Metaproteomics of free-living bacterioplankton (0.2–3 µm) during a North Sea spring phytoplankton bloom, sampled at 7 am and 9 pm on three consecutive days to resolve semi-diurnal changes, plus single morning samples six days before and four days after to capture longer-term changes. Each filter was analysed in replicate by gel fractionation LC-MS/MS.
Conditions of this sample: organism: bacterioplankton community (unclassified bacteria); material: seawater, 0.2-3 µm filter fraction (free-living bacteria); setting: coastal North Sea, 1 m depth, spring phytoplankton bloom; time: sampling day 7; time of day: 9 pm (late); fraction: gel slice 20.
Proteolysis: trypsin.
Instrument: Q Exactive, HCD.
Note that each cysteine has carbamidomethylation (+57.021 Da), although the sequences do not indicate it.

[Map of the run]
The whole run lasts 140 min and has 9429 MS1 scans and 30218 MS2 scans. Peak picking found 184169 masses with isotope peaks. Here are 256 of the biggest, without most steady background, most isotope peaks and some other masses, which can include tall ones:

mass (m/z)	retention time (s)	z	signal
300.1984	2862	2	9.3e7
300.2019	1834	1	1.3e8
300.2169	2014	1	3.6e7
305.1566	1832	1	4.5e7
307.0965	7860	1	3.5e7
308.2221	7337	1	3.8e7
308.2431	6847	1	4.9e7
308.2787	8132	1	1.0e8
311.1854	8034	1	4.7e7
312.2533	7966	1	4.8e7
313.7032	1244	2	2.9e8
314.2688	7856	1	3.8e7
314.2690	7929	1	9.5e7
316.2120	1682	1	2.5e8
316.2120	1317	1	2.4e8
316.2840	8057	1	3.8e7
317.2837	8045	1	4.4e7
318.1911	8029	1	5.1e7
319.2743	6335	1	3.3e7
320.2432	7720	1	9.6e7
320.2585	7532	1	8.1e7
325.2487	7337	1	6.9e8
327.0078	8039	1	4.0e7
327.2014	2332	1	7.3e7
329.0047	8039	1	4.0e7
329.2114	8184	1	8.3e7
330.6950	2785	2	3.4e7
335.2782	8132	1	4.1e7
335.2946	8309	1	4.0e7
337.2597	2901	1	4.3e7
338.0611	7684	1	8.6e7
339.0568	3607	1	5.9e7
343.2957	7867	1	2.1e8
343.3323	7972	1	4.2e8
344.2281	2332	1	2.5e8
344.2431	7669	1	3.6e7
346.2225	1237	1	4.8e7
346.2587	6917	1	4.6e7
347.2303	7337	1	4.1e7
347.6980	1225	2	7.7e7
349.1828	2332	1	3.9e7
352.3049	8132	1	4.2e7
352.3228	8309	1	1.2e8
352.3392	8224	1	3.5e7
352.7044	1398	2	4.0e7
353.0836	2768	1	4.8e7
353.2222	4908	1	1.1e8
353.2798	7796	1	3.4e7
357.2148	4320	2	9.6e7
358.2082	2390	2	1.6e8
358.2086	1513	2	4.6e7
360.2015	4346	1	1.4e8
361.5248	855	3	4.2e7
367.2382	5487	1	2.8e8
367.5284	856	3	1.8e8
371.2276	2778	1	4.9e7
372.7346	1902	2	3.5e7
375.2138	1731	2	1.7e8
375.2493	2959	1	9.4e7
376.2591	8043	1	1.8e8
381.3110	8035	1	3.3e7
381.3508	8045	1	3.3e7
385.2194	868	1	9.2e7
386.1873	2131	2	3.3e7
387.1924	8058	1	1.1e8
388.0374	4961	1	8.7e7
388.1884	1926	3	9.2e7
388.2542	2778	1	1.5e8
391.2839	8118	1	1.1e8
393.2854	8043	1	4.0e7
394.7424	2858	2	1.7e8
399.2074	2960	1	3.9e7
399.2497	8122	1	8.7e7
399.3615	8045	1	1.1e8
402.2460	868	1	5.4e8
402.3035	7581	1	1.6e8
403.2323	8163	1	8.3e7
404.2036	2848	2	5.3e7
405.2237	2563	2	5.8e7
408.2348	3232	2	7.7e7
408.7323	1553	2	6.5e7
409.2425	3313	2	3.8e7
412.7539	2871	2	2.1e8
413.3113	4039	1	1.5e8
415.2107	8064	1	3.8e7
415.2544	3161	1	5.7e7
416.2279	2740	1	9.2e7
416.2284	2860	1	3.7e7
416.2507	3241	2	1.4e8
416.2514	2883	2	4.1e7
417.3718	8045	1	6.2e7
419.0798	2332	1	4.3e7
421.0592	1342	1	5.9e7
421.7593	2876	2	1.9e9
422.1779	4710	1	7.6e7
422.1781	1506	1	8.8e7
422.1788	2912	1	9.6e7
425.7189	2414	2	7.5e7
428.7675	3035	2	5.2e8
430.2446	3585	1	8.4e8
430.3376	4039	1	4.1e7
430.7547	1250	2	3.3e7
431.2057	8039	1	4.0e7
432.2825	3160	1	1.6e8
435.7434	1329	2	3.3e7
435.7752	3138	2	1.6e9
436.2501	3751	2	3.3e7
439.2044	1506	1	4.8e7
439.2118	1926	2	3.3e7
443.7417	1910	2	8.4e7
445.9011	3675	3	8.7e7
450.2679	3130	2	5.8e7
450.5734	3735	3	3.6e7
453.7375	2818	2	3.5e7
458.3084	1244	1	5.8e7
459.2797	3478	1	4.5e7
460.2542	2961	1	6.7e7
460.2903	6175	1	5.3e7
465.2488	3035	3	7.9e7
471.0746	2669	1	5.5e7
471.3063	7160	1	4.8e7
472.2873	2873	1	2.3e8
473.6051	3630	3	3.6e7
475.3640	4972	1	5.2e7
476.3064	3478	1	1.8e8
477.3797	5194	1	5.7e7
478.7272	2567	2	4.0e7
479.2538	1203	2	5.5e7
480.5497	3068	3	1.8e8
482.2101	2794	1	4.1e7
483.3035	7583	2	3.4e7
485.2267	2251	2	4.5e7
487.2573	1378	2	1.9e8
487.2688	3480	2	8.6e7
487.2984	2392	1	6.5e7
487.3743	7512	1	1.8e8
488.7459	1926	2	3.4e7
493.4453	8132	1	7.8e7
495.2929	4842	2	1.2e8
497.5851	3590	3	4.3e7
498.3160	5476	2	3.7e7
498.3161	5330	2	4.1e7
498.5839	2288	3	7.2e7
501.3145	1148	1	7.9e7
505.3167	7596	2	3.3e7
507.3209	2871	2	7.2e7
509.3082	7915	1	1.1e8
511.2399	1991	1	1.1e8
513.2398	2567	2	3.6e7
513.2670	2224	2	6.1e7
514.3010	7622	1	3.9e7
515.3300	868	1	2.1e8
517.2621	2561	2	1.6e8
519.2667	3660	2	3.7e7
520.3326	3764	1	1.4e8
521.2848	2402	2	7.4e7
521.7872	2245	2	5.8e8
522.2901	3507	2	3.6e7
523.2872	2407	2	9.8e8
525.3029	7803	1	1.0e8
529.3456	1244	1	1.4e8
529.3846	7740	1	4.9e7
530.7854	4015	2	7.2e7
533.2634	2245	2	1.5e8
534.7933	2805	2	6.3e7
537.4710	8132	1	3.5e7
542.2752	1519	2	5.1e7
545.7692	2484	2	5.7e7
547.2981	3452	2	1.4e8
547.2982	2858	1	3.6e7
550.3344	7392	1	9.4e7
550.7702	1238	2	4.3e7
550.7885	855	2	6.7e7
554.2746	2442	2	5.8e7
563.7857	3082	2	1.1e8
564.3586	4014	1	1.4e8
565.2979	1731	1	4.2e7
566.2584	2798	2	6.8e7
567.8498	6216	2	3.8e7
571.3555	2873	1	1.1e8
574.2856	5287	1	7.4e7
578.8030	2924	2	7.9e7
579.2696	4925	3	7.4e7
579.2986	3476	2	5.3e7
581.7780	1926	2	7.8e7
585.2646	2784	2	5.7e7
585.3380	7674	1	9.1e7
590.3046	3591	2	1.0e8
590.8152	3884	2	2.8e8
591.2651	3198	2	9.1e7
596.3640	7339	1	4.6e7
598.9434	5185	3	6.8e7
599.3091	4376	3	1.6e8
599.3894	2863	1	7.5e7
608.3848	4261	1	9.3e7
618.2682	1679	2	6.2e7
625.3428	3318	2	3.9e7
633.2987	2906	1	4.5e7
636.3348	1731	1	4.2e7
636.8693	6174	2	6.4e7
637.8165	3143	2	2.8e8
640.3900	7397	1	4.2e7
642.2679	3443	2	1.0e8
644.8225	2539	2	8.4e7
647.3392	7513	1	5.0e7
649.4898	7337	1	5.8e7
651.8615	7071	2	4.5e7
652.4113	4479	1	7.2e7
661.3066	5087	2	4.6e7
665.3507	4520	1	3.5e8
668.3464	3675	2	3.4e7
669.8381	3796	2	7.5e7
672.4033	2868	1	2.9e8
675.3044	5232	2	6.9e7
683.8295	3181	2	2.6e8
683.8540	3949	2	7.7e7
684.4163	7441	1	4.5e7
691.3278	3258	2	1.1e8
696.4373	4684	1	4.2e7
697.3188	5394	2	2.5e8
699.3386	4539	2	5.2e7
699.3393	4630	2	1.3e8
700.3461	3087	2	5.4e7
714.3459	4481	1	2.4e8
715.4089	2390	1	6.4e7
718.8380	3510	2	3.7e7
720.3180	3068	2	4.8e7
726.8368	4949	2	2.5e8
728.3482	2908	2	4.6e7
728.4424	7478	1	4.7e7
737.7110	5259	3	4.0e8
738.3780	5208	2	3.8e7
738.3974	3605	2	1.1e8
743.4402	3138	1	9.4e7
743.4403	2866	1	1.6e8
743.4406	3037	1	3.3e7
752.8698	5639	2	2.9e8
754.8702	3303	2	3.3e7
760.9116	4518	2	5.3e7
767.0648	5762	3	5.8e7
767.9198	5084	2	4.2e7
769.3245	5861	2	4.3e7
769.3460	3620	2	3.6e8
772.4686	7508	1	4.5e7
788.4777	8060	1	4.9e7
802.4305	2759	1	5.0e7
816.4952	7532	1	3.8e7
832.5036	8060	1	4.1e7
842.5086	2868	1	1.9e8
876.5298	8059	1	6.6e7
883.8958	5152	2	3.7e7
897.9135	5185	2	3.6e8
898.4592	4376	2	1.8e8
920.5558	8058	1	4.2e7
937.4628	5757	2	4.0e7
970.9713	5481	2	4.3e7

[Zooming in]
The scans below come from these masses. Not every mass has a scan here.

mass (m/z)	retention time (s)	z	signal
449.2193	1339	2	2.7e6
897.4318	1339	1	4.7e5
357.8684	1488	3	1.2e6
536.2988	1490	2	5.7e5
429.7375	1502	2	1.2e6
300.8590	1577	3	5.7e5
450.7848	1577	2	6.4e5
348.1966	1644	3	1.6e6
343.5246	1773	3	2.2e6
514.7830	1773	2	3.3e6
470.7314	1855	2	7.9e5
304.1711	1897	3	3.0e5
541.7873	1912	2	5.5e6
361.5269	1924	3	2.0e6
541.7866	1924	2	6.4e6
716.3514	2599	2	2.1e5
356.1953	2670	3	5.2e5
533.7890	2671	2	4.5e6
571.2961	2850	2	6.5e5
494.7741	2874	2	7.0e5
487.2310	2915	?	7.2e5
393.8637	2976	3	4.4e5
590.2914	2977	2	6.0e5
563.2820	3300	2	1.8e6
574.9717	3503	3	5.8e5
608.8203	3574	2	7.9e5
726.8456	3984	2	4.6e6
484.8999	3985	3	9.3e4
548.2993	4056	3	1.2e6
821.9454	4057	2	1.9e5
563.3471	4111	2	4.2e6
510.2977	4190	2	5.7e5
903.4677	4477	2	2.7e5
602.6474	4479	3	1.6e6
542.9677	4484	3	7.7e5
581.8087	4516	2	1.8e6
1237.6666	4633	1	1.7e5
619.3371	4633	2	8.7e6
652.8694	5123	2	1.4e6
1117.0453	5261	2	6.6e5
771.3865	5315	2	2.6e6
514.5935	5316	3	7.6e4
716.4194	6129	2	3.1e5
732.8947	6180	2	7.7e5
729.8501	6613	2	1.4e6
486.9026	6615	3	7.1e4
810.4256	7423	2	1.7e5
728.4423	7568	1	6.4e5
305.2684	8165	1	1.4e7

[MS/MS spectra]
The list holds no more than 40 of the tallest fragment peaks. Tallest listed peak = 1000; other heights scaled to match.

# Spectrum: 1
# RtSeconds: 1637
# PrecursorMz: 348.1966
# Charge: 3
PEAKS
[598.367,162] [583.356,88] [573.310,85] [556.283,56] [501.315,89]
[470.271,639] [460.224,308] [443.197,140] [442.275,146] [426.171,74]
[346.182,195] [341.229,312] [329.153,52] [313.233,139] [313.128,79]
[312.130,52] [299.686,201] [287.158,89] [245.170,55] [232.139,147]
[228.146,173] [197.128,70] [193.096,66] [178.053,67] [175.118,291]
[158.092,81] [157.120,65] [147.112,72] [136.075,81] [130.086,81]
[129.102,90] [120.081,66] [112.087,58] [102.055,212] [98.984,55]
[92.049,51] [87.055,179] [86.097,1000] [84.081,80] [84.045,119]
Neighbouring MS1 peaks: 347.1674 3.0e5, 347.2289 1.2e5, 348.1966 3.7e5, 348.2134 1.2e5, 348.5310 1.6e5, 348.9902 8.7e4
Annotation: 175.118 y1; 232.139 y2; 346.182 y3; 460.224 y4; 573.310 y5; 287.158 y5^2; 228.146 b2; 341.229 b3; 470.271 b4; 583.356 b5; 158.092 y1-NH3; 329.153 y3-NH3; 443.197 y4-NH3; 556.283 y5-NH3; 313.233 a3; 442.275 a4; 84.045 Imm-E-H2O; 86.097 Imm-L/I; 87.055 Imm-N; 102.055 Imm-E; 112.087 Imm-R-NH3
Peptide: RAIELNNGR (favoured); R[Methyl]GIELNNGR (outside chance)
Different peptides fit this precursor.

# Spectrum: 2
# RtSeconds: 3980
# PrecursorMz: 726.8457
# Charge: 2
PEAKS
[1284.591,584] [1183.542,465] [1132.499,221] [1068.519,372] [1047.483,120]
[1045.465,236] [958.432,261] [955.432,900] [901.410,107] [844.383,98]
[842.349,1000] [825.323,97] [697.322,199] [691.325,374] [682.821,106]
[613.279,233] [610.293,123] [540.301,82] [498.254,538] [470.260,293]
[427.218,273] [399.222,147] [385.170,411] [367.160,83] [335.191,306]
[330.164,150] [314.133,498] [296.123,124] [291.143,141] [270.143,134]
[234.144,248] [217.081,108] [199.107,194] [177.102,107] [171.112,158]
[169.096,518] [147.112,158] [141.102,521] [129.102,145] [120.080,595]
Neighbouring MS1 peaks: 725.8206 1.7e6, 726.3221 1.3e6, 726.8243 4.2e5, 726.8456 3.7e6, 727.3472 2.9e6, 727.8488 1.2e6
Annotation: 147.112 y1; 234.144 y2; 335.191 y3; 613.279 y5; 842.349 y7; 1068.519 y9; 1183.542 y10; 1284.591 y11; 691.325 y12^2; 169.096 b2; 270.143 b3; 385.170 b4; 498.254 b5; 955.432 b9; 129.102 y1-H2O; 825.323 y7-NH3; 367.160 b4-H2O; 141.102 a2; 470.260 a5; 171.112 PT-CO internal; 199.107 PT internal; 217.081 TD internal; 296.123 PTD-H2O internal; 314.133 PTD internal; 330.164 TDL internal; 427.218 PTDL internal; 540.301 PTDLL internal
Peptide: APTDLLNDDYTSK (secure)

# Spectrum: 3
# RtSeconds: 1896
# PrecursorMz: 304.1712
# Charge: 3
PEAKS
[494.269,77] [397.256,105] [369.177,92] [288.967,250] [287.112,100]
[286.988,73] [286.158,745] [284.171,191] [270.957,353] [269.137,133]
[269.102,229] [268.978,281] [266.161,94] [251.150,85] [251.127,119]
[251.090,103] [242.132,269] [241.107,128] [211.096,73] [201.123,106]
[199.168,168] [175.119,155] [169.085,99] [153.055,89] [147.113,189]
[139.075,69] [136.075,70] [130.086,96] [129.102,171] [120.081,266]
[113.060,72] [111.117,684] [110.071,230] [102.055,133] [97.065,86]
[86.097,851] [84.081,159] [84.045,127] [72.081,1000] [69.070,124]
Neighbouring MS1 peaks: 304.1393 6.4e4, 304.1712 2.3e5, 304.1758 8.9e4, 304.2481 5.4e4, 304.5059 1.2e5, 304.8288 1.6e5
Annotation: 147.113 y1; 284.171 y2; 397.256 y3; 129.102 y1-H2O; 130.086 y1-NH3; 266.161 y2-H2O; 201.123 a2; 72.081 Imm-V; 84.045 Imm-E-H2O; 84.081 Imm-K-NH3; 86.097 Imm-L/I; 102.055 Imm-E; 110.071 Imm-H
Peptide: VEGDIIHK (favoured); TVPTDLHK (outside chance)
Different peptides fit this precursor.

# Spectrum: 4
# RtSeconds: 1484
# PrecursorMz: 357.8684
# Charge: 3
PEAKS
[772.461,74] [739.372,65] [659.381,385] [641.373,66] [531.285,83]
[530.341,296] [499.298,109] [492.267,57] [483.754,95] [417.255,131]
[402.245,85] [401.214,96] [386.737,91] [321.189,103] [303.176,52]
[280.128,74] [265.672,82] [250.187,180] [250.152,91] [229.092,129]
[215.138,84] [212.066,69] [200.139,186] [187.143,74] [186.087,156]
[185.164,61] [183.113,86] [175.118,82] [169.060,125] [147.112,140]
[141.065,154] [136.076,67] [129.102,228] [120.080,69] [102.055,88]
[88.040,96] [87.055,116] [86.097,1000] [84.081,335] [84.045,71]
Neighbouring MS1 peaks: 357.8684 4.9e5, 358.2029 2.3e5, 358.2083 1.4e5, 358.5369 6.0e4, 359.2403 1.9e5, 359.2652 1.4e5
Annotation: 147.112 y1; 417.255 y3; 530.341 y4; 265.672 y4^2; 659.381 y5; 772.461 y6; 386.737 y6^2; 186.087 b2; 129.102 y1-H2O; 641.373 y5-H2O; 321.189 y5-H2O^2; 492.267 y8-NH3^2; 169.060 b2-NH3; 229.092 NN internal; 84.045 Imm-E-H2O; 84.081 Imm-K-NH3; 86.097 Imm-L/I; 87.055 Imm-N; 102.055 Imm-E
Peptide: ANNIELNRK (secure)

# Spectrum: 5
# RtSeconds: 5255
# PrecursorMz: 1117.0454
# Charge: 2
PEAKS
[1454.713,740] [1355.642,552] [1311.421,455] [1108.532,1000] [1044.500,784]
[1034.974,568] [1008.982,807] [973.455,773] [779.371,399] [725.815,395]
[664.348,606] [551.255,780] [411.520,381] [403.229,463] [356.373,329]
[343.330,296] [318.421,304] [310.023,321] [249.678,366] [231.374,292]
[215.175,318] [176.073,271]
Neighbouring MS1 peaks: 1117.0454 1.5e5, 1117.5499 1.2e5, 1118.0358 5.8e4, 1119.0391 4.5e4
Annotation: no assignments
Peptide: unknown

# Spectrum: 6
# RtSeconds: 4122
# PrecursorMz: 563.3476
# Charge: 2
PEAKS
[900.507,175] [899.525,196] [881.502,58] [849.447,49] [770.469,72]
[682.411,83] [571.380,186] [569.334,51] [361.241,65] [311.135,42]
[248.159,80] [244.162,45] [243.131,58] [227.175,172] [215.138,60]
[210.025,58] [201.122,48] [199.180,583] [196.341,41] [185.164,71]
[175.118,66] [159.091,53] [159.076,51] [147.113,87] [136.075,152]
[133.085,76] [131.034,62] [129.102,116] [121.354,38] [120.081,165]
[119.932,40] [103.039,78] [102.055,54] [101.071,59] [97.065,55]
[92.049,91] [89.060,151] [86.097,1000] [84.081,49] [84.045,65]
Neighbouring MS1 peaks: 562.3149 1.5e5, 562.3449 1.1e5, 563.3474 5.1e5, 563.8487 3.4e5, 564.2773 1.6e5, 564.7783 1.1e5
Annotation: 147.113 y1; 248.159 y2; 361.241 y3; 571.380 y5; 770.469 y7; 899.525 y8; 227.175 b2; 129.102 y1-H2O; 682.411 y6-NH3; 881.502 y8-H2O; 199.180 a2; 215.138 LT internal; 243.131 LE internal; 84.045 Imm-E-H2O; 84.081 Imm-K-NH3; 86.097 Imm-L/I; 101.071 Imm-Q; 102.055 Imm-E
Peptide: LLEAQPLLTK (secure)

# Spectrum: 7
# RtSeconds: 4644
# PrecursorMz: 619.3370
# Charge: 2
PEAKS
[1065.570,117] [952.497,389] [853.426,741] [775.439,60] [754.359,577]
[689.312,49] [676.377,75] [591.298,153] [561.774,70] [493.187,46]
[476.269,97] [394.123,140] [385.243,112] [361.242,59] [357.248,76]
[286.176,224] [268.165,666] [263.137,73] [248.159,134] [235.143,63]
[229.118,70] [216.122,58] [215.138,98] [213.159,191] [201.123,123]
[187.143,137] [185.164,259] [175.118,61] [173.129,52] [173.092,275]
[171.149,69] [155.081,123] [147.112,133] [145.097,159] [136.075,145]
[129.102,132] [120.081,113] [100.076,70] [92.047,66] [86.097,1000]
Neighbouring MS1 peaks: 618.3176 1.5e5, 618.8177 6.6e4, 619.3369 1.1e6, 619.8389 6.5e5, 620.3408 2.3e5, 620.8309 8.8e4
Annotation: 147.112 y1; 248.159 y2; 361.242 y3; 476.269 y4; 591.298 y5; 754.359 y6; 853.426 y7; 952.497 y8; 1065.570 y9; 173.092 b2; 286.176 b3; 385.243 b4; 129.102 y1-H2O; 155.081 b2-H2O; 268.165 b3-H2O; 145.097 a2; 357.248 a4; 185.164 LV-CO internal; 187.143 TL-CO internal; 201.123 DL-CO internal; 213.159 LV internal; 215.138 TL internal; 229.118 DL internal; 235.143 VY-CO internal; 263.137 VY internal; 394.123 YDD internal; 493.187 VYDD internal; 86.097 Imm-L/I; 136.075 Imm-Y
Peptide: ATLVVYDDLTK (secure)

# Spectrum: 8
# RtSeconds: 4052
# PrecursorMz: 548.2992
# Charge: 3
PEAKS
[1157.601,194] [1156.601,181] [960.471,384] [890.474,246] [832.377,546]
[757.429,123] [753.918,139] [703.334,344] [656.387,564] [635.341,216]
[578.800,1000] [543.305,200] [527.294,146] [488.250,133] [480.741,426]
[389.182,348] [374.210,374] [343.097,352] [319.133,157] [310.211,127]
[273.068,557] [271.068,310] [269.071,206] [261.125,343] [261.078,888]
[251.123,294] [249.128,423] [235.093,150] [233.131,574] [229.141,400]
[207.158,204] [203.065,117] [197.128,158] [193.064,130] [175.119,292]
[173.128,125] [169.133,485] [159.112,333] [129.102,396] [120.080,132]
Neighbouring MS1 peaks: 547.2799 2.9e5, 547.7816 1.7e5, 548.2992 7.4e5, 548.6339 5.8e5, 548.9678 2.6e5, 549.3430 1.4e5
Annotation: 175.119 y1; 703.334 y6; 832.377 y7; 960.471 y8; 480.741 y8^2; 1156.601 y10; 578.800 y10^2; 635.341 y11^2; 261.125 b2; 374.210 b3; 197.128 b2-CH4SO; 310.211 b3-CH4SO; 233.131 a2; 1157.601 y10 iso1
Peptide: M[Oxidation]LIIPVKEGENIDR (secure)

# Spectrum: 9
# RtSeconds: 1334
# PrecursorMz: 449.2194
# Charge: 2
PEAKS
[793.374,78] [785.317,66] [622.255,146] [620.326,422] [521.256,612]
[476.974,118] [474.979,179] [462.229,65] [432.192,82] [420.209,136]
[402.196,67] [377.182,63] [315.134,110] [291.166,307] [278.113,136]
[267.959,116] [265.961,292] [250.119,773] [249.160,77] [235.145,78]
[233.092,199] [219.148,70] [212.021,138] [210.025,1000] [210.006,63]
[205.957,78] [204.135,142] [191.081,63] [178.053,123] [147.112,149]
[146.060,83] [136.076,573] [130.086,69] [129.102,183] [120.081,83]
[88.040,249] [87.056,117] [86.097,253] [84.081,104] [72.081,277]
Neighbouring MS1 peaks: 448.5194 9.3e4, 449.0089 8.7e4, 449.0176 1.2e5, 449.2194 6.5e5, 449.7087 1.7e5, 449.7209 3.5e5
Annotation: 147.112 y1; 204.135 y2; 291.166 y3; 420.209 y4; 521.256 y5; 620.326 y6; 278.113 b2; 377.182 b3; 129.102 y1-H2O; 130.086 y1-NH3; 402.196 y4-H2O; 87.056 a1; 250.119 a2; 72.081 Imm-V; 84.081 Imm-K-NH3; 136.076 Imm-Y
Peptide: NYVTESGK (secure)

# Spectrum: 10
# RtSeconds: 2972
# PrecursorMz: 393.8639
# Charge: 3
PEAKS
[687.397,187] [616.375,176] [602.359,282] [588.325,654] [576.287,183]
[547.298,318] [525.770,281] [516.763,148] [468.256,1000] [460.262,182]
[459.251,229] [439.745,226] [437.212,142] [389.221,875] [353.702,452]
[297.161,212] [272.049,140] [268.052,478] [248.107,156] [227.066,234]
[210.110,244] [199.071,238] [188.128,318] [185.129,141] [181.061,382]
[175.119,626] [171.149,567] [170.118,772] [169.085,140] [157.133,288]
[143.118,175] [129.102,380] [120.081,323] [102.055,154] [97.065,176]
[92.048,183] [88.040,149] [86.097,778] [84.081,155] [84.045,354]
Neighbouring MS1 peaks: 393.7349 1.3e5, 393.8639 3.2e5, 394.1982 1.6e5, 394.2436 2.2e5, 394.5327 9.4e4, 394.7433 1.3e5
Annotation: 175.119 y1; 437.212 y3; 297.161 y4^2; 353.702 y5^2; 389.221 y6^2; 439.745 y7^2; 468.256 y8^2; 525.770 y9^2; 576.287 y4-NH3; 459.251 y8-H2O^2; 516.763 y9-H2O^2; 227.066 b2-H2O; 102.055 a1; 157.133 AI-CO internal; 185.129 AI internal; 84.045 Imm-E-H2O; 86.097 Imm-L/I; 88.040 Imm-D; 120.081 Imm-F
Peptide: EDGTAIRFDR (secure)

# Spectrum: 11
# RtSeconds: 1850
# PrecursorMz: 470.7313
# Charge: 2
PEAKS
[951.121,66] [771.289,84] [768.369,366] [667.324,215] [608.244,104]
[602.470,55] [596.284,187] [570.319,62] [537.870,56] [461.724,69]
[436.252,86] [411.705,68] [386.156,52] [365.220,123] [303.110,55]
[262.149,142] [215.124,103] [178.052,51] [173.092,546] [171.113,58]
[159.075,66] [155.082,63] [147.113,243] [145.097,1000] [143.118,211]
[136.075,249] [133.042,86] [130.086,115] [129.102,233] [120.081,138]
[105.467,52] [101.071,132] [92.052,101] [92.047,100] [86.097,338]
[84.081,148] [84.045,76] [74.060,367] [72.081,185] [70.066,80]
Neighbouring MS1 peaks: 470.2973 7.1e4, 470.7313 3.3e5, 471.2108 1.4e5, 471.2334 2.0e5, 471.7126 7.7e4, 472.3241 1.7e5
Annotation: 147.113 y1; 365.220 y3; 436.252 y4; 596.284 y5; 667.324 y6; 768.369 y7; 173.092 b2; 129.102 y1-H2O; 130.086 y1-NH3; 155.082 b2-H2O; 74.060 a1; 145.097 a2; 461.724 parent-H2O^2; 303.110 ACA internal; 84.081 Imm-K-NH3; 120.081 Imm-F; 133.042 Imm-C(cam)
Peptide: TATACAFAK (secure)

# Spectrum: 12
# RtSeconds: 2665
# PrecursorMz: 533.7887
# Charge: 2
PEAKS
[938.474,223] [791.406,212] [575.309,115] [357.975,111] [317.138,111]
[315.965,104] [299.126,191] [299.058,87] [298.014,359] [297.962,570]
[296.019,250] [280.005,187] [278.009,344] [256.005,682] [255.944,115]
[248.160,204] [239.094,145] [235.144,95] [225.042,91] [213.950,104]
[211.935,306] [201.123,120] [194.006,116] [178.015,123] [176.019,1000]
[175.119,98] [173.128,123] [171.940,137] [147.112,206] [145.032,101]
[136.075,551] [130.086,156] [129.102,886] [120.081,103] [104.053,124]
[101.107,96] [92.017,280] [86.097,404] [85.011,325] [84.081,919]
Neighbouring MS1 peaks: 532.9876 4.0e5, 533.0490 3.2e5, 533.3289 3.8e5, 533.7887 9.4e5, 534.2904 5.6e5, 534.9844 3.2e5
Annotation: 147.112 y1; 248.160 y2; 791.406 y7; 938.474 y8; 129.102 y1-H2O; 130.086 y1-NH3; 101.107 a1; 84.081 Imm-K-NH3; 86.097 Imm-L/I; 104.053 Imm-M; 120.081 Imm-F
Peptide: KFNANLMTK (secure)

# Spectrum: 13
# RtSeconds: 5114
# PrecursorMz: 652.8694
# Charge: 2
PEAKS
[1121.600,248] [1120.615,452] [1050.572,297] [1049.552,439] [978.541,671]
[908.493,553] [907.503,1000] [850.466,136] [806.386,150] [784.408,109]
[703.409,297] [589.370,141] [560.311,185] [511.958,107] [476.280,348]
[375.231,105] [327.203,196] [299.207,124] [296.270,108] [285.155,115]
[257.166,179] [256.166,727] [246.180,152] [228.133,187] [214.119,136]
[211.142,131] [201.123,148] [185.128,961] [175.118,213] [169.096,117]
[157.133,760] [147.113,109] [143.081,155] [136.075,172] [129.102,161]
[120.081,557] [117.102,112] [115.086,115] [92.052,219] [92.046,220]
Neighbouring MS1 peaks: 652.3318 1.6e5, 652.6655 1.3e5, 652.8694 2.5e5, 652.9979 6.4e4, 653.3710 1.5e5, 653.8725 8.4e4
Annotation: 175.118 y1; 375.231 y3; 476.280 y4; 589.370 y5; 703.409 y6; 850.466 y7; 907.503 y8; 978.541 y9; 1120.615 y11; 185.128 b2; 256.166 b3; 327.203 b4; 157.133 a2; 299.207 a4; 115.086 AA-CO internal; 143.081 AA internal; 201.123 SI internal; 214.119 AAA internal; 228.133 NI internal; 120.081 Imm-F
Peptide: ALAAAGFNITSIR (secure)

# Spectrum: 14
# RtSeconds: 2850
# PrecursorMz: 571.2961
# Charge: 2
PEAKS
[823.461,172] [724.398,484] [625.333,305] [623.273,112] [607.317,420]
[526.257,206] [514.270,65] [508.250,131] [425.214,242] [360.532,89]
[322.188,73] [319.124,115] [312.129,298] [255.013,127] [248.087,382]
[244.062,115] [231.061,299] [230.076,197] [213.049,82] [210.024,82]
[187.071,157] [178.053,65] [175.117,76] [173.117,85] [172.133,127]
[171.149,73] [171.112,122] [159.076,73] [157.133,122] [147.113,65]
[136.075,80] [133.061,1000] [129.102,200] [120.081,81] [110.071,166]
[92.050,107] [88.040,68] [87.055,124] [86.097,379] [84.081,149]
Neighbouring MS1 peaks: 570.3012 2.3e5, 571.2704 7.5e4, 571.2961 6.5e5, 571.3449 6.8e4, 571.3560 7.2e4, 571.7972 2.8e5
Annotation: 133.061 y1; 248.087 y2; 319.124 y3; 312.129 b3; 425.214 b4; 526.257 b5; 625.333 b6; 724.398 b7; 823.461 b8; 230.076 y2-H2O; 231.061 y2-NH3; 508.250 b5-H2O; 607.317 b6-H2O; 159.076 AD-CO internal; 171.112 VA internal; 187.071 AD internal; 86.097 Imm-L/I; 87.055 Imm-N; 88.040 Imm-D; 110.071 Imm-H
Peptide: SSHITVVVADN (secure)

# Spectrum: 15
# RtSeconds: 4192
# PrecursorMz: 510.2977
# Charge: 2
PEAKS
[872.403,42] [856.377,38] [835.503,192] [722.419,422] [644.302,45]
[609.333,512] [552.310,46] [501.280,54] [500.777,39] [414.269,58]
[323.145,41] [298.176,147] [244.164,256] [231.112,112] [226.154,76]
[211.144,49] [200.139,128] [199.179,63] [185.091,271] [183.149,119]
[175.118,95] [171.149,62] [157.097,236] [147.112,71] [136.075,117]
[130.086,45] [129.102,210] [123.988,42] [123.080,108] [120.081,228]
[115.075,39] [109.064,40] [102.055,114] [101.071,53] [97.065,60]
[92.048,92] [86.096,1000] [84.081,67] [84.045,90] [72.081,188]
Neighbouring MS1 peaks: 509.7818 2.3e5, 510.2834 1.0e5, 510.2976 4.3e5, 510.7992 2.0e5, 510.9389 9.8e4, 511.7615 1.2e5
Annotation: 175.118 y1; 552.310 y4; 609.333 y5; 722.419 y6; 835.503 y7; 185.091 b2; 298.176 b3; 157.097 a2; 183.149 PI-CO internal; 211.144 PI internal; 86.096 Imm-L/I; 136.075 Imm-Y
Peptide: SPIIGTLYR (secure)

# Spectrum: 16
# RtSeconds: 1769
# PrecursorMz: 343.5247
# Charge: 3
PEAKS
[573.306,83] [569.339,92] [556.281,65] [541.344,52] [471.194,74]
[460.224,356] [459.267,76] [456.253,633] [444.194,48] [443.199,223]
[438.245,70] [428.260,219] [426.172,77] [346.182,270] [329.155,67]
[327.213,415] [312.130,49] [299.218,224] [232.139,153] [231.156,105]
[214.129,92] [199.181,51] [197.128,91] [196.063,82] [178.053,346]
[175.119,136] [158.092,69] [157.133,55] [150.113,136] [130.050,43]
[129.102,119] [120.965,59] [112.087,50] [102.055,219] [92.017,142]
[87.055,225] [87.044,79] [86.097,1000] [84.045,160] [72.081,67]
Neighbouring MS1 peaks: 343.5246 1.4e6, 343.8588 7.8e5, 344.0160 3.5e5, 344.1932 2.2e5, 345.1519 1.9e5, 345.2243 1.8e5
Annotation: 175.119 y1; 232.139 y2; 346.182 y3; 460.224 y4; 573.306 y5; 214.129 b2; 327.213 b3; 456.253 b4; 569.339 b5; 158.092 y1-NH3; 329.155 y3-NH3; 443.199 y4-NH3; 556.281 y5-NH3; 438.245 b4-H2O; 299.218 a3; 428.260 a4; 541.344 a5; 84.045 Imm-E-H2O; 86.097 Imm-L/I; 87.055 Imm-N; 102.055 Imm-E; 112.087 Imm-R-NH3
Peptide: RGIELNNGR (secure)

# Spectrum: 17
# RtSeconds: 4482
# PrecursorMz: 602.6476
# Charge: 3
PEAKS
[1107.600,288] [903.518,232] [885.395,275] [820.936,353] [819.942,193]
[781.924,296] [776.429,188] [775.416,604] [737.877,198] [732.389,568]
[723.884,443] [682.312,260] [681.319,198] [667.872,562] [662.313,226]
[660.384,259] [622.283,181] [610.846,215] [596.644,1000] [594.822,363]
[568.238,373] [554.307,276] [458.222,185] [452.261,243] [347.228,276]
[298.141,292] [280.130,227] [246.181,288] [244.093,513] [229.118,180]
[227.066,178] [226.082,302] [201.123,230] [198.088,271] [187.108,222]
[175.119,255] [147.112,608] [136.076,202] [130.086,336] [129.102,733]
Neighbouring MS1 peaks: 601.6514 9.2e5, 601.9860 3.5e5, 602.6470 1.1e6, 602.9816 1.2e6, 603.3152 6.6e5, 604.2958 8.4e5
Annotation: 147.112 y1; 246.181 y2; 347.228 y3; 660.384 y6; 775.416 y7; 903.518 y8; 452.261 y8^2; 1107.600 y10; 554.307 y10^2; 610.846 y11^2; 667.872 y12^2; 732.389 y13^2; 781.924 y14^2; 244.093 b2; 129.102 y1-H2O; 130.086 y1-NH3; 723.884 y13-NH3^2; 226.082 b2-H2O; 227.066 b2-NH3; 568.238 b5-H2O; 681.319 b6-H2O; 622.283 b11-H2O^2; 596.644 parent-H2O^3; 201.123 VT internal; 229.118 VE internal; 458.222 KDDV internal
Peptide: QDVENLGFKDDVVTVK (secure)

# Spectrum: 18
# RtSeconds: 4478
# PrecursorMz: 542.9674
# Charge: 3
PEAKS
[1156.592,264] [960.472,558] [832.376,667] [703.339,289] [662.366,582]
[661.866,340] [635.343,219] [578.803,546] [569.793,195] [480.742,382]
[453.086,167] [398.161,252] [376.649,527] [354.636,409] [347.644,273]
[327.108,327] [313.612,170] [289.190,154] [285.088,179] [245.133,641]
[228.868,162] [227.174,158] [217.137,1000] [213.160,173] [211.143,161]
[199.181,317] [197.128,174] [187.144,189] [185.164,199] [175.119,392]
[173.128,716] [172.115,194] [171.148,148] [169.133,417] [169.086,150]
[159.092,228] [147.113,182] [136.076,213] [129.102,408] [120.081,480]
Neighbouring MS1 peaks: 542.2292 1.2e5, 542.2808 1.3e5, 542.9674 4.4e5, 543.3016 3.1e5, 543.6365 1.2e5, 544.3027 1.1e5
Compared with scan 8, the neutral mass is about 16.00 Da lighter. Recurring here: that scan's y1, y6, y7, y8, y8^2, y10, y10^2 and y11^2. Moved by the same mass: that scan's b2 to 245.133.
Annotation: 175.119 y1; 703.339 y6; 832.376 y7; 960.472 y8; 480.742 y8^2; 1156.592 y10; 578.803 y10^2; 635.343 y11^2; 245.133 b2; 569.793 y10-H2O^2; 217.137 a2
Peptide: MLIIPVKEGENIDR (secure)

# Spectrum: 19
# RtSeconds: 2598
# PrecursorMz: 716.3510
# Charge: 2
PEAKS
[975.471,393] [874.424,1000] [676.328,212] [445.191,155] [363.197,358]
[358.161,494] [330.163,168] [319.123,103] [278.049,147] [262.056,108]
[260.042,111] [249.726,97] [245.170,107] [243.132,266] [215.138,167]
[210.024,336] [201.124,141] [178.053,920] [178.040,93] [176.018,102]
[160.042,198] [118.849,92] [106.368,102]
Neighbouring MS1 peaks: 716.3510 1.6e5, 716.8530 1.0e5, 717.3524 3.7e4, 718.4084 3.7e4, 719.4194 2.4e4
Annotation: 363.197 y3; 676.328 y6; 874.424 y8; 975.471 y9; 243.132 b2; 358.161 b3; 215.138 a2; 330.163 a3; 201.124 VT internal; 445.191 EDVT internal
Peptide: IEDVTPTPTDSTR (secure)

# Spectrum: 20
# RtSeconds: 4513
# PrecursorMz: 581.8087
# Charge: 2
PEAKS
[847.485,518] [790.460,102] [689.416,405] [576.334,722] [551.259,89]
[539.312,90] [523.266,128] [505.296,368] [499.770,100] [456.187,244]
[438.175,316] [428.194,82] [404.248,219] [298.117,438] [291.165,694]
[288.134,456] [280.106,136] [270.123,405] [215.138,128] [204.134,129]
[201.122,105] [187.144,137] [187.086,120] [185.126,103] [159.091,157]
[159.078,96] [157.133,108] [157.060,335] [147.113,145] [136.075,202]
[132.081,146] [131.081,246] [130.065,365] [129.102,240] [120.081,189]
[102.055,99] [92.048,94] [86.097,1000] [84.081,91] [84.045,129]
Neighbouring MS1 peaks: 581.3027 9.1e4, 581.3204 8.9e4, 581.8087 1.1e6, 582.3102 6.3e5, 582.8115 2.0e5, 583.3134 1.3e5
Annotation: 147.113 y1; 204.134 y2; 291.165 y3; 404.248 y4; 505.296 y5; 576.334 y6; 689.416 y7; 790.460 y8; 847.485 y9; 129.102 y1-H2O; 298.117 b2-H2O; 456.187 b4-H2O; 102.055 a1; 288.134 a2; 131.081 GT-CO internal; 157.133 LA-CO internal; 159.078 GT internal; 185.126 LA internal; 187.144 TL-CO internal; 201.122 IS internal; 215.138 TL internal; 84.045 Imm-E-H2O; 84.081 Imm-K-NH3; 86.097 Imm-L/I; 159.091 Imm-W
Peptide: EWGTLATISGK (secure)

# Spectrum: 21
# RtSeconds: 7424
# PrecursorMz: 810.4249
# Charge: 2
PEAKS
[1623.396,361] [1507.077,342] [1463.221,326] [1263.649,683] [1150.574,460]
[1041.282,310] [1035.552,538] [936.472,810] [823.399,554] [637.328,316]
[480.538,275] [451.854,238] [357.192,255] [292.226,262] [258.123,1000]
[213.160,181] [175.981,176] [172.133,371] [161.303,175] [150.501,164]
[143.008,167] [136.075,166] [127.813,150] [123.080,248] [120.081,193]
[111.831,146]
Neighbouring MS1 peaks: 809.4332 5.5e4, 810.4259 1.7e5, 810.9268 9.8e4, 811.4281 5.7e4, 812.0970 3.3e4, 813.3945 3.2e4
Annotation: 637.328 y5; 823.399 y7; 936.472 y8; 1035.552 y9; 1150.574 y10; 1263.649 y11; 258.123 b2; 357.192 b3; 213.160 VL internal; 136.075 Imm-Y
Peptide: AWVLDVLADEGYIR (secure)

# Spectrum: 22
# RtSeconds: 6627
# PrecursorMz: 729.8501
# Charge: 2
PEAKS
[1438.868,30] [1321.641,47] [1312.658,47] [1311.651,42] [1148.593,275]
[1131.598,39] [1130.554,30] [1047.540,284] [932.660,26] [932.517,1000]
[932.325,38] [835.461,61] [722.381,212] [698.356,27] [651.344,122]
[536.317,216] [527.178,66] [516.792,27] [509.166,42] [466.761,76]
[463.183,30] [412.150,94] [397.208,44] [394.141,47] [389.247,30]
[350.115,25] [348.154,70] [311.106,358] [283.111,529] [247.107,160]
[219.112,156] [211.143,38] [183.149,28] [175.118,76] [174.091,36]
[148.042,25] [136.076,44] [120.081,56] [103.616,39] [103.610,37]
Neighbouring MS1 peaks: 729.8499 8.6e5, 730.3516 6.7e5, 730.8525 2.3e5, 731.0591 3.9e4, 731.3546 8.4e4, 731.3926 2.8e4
Annotation: 175.118 y1; 389.247 y3; 536.317 y4; 651.344 y5; 722.381 y6; 835.461 y7; 932.517 y8; 466.761 y8^2; 1047.540 y9; 1148.593 y10; 1311.651 y11; 311.106 b2; 412.150 b3; 527.178 b4; 247.107 b2-CH4SO; 348.154 b3-CH4SO; 394.141 b3-H2O; 463.183 b4-CH4SO; 509.166 b4-H2O; 283.111 a2; 183.149 PI-CO internal; 211.143 PI internal; 397.208 DPIA internal; 120.081 Imm-F; 136.076 Imm-Y; 1312.658 y11 iso1
Peptide: M[Oxidation]YTDPIADFLTR (secure)

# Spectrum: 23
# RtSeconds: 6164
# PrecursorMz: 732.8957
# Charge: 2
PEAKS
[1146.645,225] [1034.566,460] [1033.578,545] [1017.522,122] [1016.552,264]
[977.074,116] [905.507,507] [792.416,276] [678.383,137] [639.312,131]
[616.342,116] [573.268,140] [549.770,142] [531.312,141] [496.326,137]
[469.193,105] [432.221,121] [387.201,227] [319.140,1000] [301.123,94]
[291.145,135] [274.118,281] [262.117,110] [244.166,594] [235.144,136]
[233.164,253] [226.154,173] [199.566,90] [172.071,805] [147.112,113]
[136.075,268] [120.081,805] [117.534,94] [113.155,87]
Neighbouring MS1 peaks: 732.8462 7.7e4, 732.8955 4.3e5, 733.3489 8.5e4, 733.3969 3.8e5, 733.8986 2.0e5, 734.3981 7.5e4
Annotation: 147.112 y1; 244.166 y2; 531.312 y5; 678.383 y6; 792.416 y7; 905.507 y8; 1033.578 y9; 1146.645 y10; 172.071 b2; 319.140 b3; 432.221 b4; 226.154 y2-H2O; 1016.552 y9-NH3; 291.145 a3; 262.117 NF internal; 120.081 Imm-F
Peptide: GNFIQINFSSLPK (secure)

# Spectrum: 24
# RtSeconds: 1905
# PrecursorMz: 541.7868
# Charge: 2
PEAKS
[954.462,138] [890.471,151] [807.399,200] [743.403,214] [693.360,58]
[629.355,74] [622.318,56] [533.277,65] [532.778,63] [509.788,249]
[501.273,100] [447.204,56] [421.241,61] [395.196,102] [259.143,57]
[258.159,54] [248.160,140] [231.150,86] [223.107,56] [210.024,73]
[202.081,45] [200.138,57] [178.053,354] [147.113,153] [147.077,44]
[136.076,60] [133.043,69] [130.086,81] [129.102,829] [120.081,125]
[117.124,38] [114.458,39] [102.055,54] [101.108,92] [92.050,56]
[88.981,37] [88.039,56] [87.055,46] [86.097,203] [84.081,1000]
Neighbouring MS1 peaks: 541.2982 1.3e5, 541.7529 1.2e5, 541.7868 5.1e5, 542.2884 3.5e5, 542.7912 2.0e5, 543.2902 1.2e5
Compared with scan 12, the neutral mass is about 16.00 Da heavier. The peaks in common include scan 12's y1 and y2. Moved by the same mass: scan 12's y7 to 807.399, y8 to 954.462.
Annotation: 147.113 y1; 248.160 y2; 395.196 y3; 622.318 y5; 693.360 y6; 807.399 y7; 954.462 y8; 129.102 y1-H2O; 130.086 y1-NH3; 743.403 y7-CH4SO; 890.471 y8-CH4SO; 258.159 b2-H2O; 259.143 b2-NH3; 101.108 a1; 509.788 parent-CH4SO^2; 532.778 parent-H2O^2; 533.277 parent-NH3^2; 84.081 Imm-K-NH3; 86.097 Imm-L/I; 87.055 Imm-N; 120.081 Imm-F
Peptide: KFNANLM[Oxidation]TK (secure)

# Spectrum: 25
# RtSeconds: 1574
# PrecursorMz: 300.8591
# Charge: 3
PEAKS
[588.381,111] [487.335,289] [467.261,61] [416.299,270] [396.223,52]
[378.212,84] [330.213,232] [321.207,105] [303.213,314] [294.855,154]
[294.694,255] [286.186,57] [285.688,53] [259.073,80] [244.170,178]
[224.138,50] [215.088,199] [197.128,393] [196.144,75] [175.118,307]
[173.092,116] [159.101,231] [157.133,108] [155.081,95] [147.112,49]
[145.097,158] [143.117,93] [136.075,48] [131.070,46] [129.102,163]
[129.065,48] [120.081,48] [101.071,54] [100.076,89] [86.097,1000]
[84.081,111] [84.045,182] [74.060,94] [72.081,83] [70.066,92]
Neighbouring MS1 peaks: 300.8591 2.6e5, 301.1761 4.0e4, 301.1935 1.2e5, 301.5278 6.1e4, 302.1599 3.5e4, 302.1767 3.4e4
Annotation: 175.118 y1; 303.213 y2; 416.299 y3; 487.335 y4; 244.170 y4^2; 588.381 y5; 294.694 y5^2; 330.213 y6^2; 286.186 y2-NH3; 285.688 y5-H2O^2; 321.207 y6-H2O^2; 224.138 b2-H2O; 396.223 b4-H2O; 467.261 b5-H2O; 101.071 a1; 294.855 parent-H2O^3; 145.097 AT-CO internal; 155.081 AT-H2O internal; 173.092 AT internal; 74.060 Imm-T; 84.045 Imm-Q-NH3; 84.081 Imm-K-NH3; 86.097 Imm-L/I
Peptide: QLATAIKR (secure)

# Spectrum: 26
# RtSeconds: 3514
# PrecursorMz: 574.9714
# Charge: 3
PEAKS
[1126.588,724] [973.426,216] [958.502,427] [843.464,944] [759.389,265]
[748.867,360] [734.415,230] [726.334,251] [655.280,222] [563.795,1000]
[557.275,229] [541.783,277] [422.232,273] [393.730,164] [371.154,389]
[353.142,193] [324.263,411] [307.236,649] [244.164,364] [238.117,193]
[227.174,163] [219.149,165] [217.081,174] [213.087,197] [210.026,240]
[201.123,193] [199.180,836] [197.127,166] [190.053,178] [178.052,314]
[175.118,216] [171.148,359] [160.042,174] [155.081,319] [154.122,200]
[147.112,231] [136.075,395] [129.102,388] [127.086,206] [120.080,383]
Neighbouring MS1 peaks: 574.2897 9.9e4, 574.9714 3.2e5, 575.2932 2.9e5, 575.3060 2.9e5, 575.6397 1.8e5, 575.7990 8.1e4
Annotation: 147.112 y1; 393.730 y7^2; 843.464 y8; 422.232 y8^2; 958.502 y9; 1126.588 y11; 563.795 y11^2; 748.867 y15^2; 227.174 b2; 129.102 y1-H2O; 199.180 a2; 371.154 GPTD internal
Peptide: LLGPTDPADGPEGSIRK (probable)

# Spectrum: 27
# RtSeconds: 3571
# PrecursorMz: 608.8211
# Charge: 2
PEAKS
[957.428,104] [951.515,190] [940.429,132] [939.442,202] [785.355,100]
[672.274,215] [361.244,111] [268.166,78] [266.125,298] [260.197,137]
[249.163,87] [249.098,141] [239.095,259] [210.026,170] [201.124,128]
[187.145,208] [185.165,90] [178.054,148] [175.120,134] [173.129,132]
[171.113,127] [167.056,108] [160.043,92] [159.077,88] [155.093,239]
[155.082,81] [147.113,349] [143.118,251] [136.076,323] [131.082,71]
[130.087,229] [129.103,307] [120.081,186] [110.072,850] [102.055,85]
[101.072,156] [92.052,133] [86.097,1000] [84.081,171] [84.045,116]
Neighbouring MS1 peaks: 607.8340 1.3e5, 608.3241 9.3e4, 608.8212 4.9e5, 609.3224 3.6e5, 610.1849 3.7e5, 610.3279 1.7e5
Annotation: no assignments
Peptide: no confident match

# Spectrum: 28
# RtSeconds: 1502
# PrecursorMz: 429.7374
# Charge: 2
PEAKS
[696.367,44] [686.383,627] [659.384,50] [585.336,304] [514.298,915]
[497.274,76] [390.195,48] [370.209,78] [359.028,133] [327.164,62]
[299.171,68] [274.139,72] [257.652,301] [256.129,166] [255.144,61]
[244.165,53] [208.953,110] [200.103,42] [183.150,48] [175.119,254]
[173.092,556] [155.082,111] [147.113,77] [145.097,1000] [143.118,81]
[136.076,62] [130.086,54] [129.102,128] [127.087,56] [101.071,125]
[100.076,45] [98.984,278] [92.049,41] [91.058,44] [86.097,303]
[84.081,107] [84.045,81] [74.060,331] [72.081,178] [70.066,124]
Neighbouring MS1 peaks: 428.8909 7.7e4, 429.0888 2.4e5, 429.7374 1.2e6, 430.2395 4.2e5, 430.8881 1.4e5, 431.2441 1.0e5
Annotation: 175.119 y1; 514.298 y4; 257.652 y4^2; 585.336 y5; 686.383 y6; 173.092 b2; 274.139 b3; 497.274 y4-NH3; 370.209 y7-H2O^2; 155.082 b2-H2O; 256.129 b3-H2O; 327.164 b4-H2O; 74.060 a1; 145.097 a2; 70.066 Imm-P; 84.045 Imm-E-H2O; 86.097 Imm-L/I
Peptide: TATAPIER (secure)

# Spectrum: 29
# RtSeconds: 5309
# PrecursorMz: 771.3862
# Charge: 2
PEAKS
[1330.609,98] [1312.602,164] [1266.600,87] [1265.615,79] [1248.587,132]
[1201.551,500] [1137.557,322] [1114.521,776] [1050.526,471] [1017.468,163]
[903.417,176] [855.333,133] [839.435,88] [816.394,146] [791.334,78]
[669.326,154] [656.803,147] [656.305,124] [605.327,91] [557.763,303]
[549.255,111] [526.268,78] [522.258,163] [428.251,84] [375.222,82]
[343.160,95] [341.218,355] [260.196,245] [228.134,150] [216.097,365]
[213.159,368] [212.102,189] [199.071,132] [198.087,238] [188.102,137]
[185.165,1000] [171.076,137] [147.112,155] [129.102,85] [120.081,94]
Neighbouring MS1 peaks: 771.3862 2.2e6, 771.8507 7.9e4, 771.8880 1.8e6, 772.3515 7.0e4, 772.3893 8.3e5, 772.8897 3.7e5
Annotation: 147.112 y1; 260.196 y2; 375.222 y3; 522.258 y4; 669.326 y5; 816.394 y6; 903.417 y7; 1017.468 y8; 1114.521 y9; 557.763 y9^2; 1201.551 y10; 213.159 b2; 341.218 b3; 428.251 b4; 129.102 y1-H2O; 605.327 y5-CH4SO; 1050.526 y9-CH4SO; 549.255 y9-NH3^2; 1137.557 y10-CH4SO; 1265.615 y11-CH4SO; 656.305 y11-H2O^2; 185.165 a2; 188.102 QS-CO internal; 198.087 QS-H2O internal; 212.102 PN internal; 216.097 QS internal; 228.134 VQ internal; 120.081 Imm-F; 656.803 y11-H2O^2 iso1
Peptide: LVQSPNSFFM[Oxidation]DIK (secure)

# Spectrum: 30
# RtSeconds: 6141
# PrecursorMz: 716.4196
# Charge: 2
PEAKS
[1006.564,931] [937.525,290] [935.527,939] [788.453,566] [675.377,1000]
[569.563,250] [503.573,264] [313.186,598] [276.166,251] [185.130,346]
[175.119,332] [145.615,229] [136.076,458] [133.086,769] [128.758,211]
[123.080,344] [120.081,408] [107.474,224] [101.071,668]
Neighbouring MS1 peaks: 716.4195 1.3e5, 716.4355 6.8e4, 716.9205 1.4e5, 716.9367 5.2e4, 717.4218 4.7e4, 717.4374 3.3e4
Annotation: 175.119 y1; 276.166 y2; 675.377 y6; 788.453 y7; 935.527 y8; 1006.564 y9; 185.130 b2; 313.186 b3; 101.071 Imm-Q; 120.081 Imm-F
Peptide: IAQLAFLGQITTR (secure)

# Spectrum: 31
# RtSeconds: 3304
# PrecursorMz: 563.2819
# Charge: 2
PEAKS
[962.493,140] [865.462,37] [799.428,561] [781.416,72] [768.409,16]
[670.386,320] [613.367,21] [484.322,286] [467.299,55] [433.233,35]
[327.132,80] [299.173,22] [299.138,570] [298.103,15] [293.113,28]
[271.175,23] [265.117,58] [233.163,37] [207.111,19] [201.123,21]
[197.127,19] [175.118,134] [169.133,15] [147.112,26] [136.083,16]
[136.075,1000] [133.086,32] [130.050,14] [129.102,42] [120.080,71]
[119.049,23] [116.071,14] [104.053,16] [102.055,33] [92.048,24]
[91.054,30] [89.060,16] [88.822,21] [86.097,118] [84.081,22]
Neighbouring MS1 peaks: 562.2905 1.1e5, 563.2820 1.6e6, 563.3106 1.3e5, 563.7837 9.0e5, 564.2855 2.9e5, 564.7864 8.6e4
Annotation: 175.118 y1; 484.322 y4; 613.367 y5; 670.386 y6; 799.428 y7; 962.493 y8; 327.132 b2; 271.175 y2-NH3; 467.299 y4-NH3; 781.416 y7-H2O; 299.138 a2; 169.133 PV-CO internal; 197.127 PV internal; 265.117 YE-CO internal; 293.113 YE internal; 86.097 Imm-L/I; 102.055 Imm-E; 136.075 Imm-Y
Peptide: YYEGEPVIR (secure)

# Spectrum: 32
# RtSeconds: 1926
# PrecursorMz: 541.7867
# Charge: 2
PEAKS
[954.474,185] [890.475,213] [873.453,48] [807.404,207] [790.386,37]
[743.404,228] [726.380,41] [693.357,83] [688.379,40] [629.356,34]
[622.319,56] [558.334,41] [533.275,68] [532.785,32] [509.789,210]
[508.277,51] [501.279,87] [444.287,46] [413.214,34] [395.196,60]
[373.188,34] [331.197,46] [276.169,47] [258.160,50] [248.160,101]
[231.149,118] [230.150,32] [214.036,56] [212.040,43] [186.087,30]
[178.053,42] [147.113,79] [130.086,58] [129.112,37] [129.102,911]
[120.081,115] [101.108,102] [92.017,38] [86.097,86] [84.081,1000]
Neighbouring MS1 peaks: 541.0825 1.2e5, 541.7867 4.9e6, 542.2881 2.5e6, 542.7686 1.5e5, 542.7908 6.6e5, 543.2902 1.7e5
The same precursor as scan 24 and at about the same time. Shared peaks include that scan's y1, y2, y3, y5, y6, y7 and y8.
Annotation: 147.113 y1; 248.160 y2; 395.196 y3; 508.277 y4; 622.319 y5; 693.357 y6; 807.404 y7; 954.474 y8; 276.169 b2; 688.379 b6; 129.102 y1-H2O; 130.086 y1-NH3; 230.150 y2-H2O; 331.197 y3-CH4SO; 629.356 y6-CH4SO; 743.404 y7-CH4SO; 790.386 y7-NH3; 890.475 y8-CH4SO; 258.160 b2-H2O; 373.188 b3-NH3; 101.108 a1; 509.789 parent-CH4SO^2; 532.785 parent-H2O^2; 533.275 parent-NH3^2; 413.214 NANL internal; 84.081 Imm-K-NH3; 86.097 Imm-L/I; 120.081 Imm-F
Peptide: KFNANLM[Oxidation]TK (secure)

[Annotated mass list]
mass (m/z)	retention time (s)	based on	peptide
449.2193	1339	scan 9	NYVTESGK
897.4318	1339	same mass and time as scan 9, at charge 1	NYVTESGK
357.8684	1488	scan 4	ANNIELNRK
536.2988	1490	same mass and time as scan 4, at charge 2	ANNIELNRK
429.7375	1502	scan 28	TATAPIER
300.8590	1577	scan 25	QLATAIKR
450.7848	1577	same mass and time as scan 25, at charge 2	QLATAIKR
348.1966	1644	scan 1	RAIELNNGR (uncertain)
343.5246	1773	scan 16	RGIELNNGR
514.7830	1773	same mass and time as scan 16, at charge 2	RGIELNNGR
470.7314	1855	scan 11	TATACAFAK
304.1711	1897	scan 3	VEGDIIHK (uncertain)
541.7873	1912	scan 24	KFNANLM[Oxidation]TK
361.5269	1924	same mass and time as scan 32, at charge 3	KFNANLM[Oxidation]TK
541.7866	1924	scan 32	KFNANLM[Oxidation]TK
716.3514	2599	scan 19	IEDVTPTPTDSTR
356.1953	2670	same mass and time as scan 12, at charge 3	KFNANLMTK
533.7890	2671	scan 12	KFNANLMTK
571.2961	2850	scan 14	SSHITVVVADN
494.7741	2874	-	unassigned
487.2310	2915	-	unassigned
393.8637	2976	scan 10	EDGTAIRFDR
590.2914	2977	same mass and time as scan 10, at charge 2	EDGTAIRFDR
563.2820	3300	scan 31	YYEGEPVIR
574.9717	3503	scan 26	LLGPTDPADGPEGSIRK
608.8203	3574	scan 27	unassigned
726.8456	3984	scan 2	APTDLLNDDYTSK
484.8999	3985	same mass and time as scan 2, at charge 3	APTDLLNDDYTSK
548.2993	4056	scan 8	M[Oxidation]LIIPVKEGENIDR
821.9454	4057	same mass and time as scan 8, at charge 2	M[Oxidation]LIIPVKEGENIDR
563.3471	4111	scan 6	LLEAQPLLTK
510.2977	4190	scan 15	SPIIGTLYR
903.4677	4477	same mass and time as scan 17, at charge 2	QDVENLGFKDDVVTVK
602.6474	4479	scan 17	QDVENLGFKDDVVTVK
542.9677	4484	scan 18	MLIIPVKEGENIDR
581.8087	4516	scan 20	EWGTLATISGK
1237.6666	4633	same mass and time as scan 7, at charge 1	ATLVVYDDLTK
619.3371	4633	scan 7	ATLVVYDDLTK
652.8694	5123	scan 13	ALAAAGFNITSIR
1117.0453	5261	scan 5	unassigned
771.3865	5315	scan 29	LVQSPNSFFM[Oxidation]DIK
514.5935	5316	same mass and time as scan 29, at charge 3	LVQSPNSFFM[Oxidation]DIK
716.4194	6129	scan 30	IAQLAFLGQITTR
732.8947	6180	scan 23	GNFIQINFSSLPK
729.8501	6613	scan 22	M[Oxidation]YTDPIADFLTR
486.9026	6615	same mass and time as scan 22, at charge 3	M[Oxidation]YTDPIADFLTR
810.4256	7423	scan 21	AWVLDVLADEGYIR
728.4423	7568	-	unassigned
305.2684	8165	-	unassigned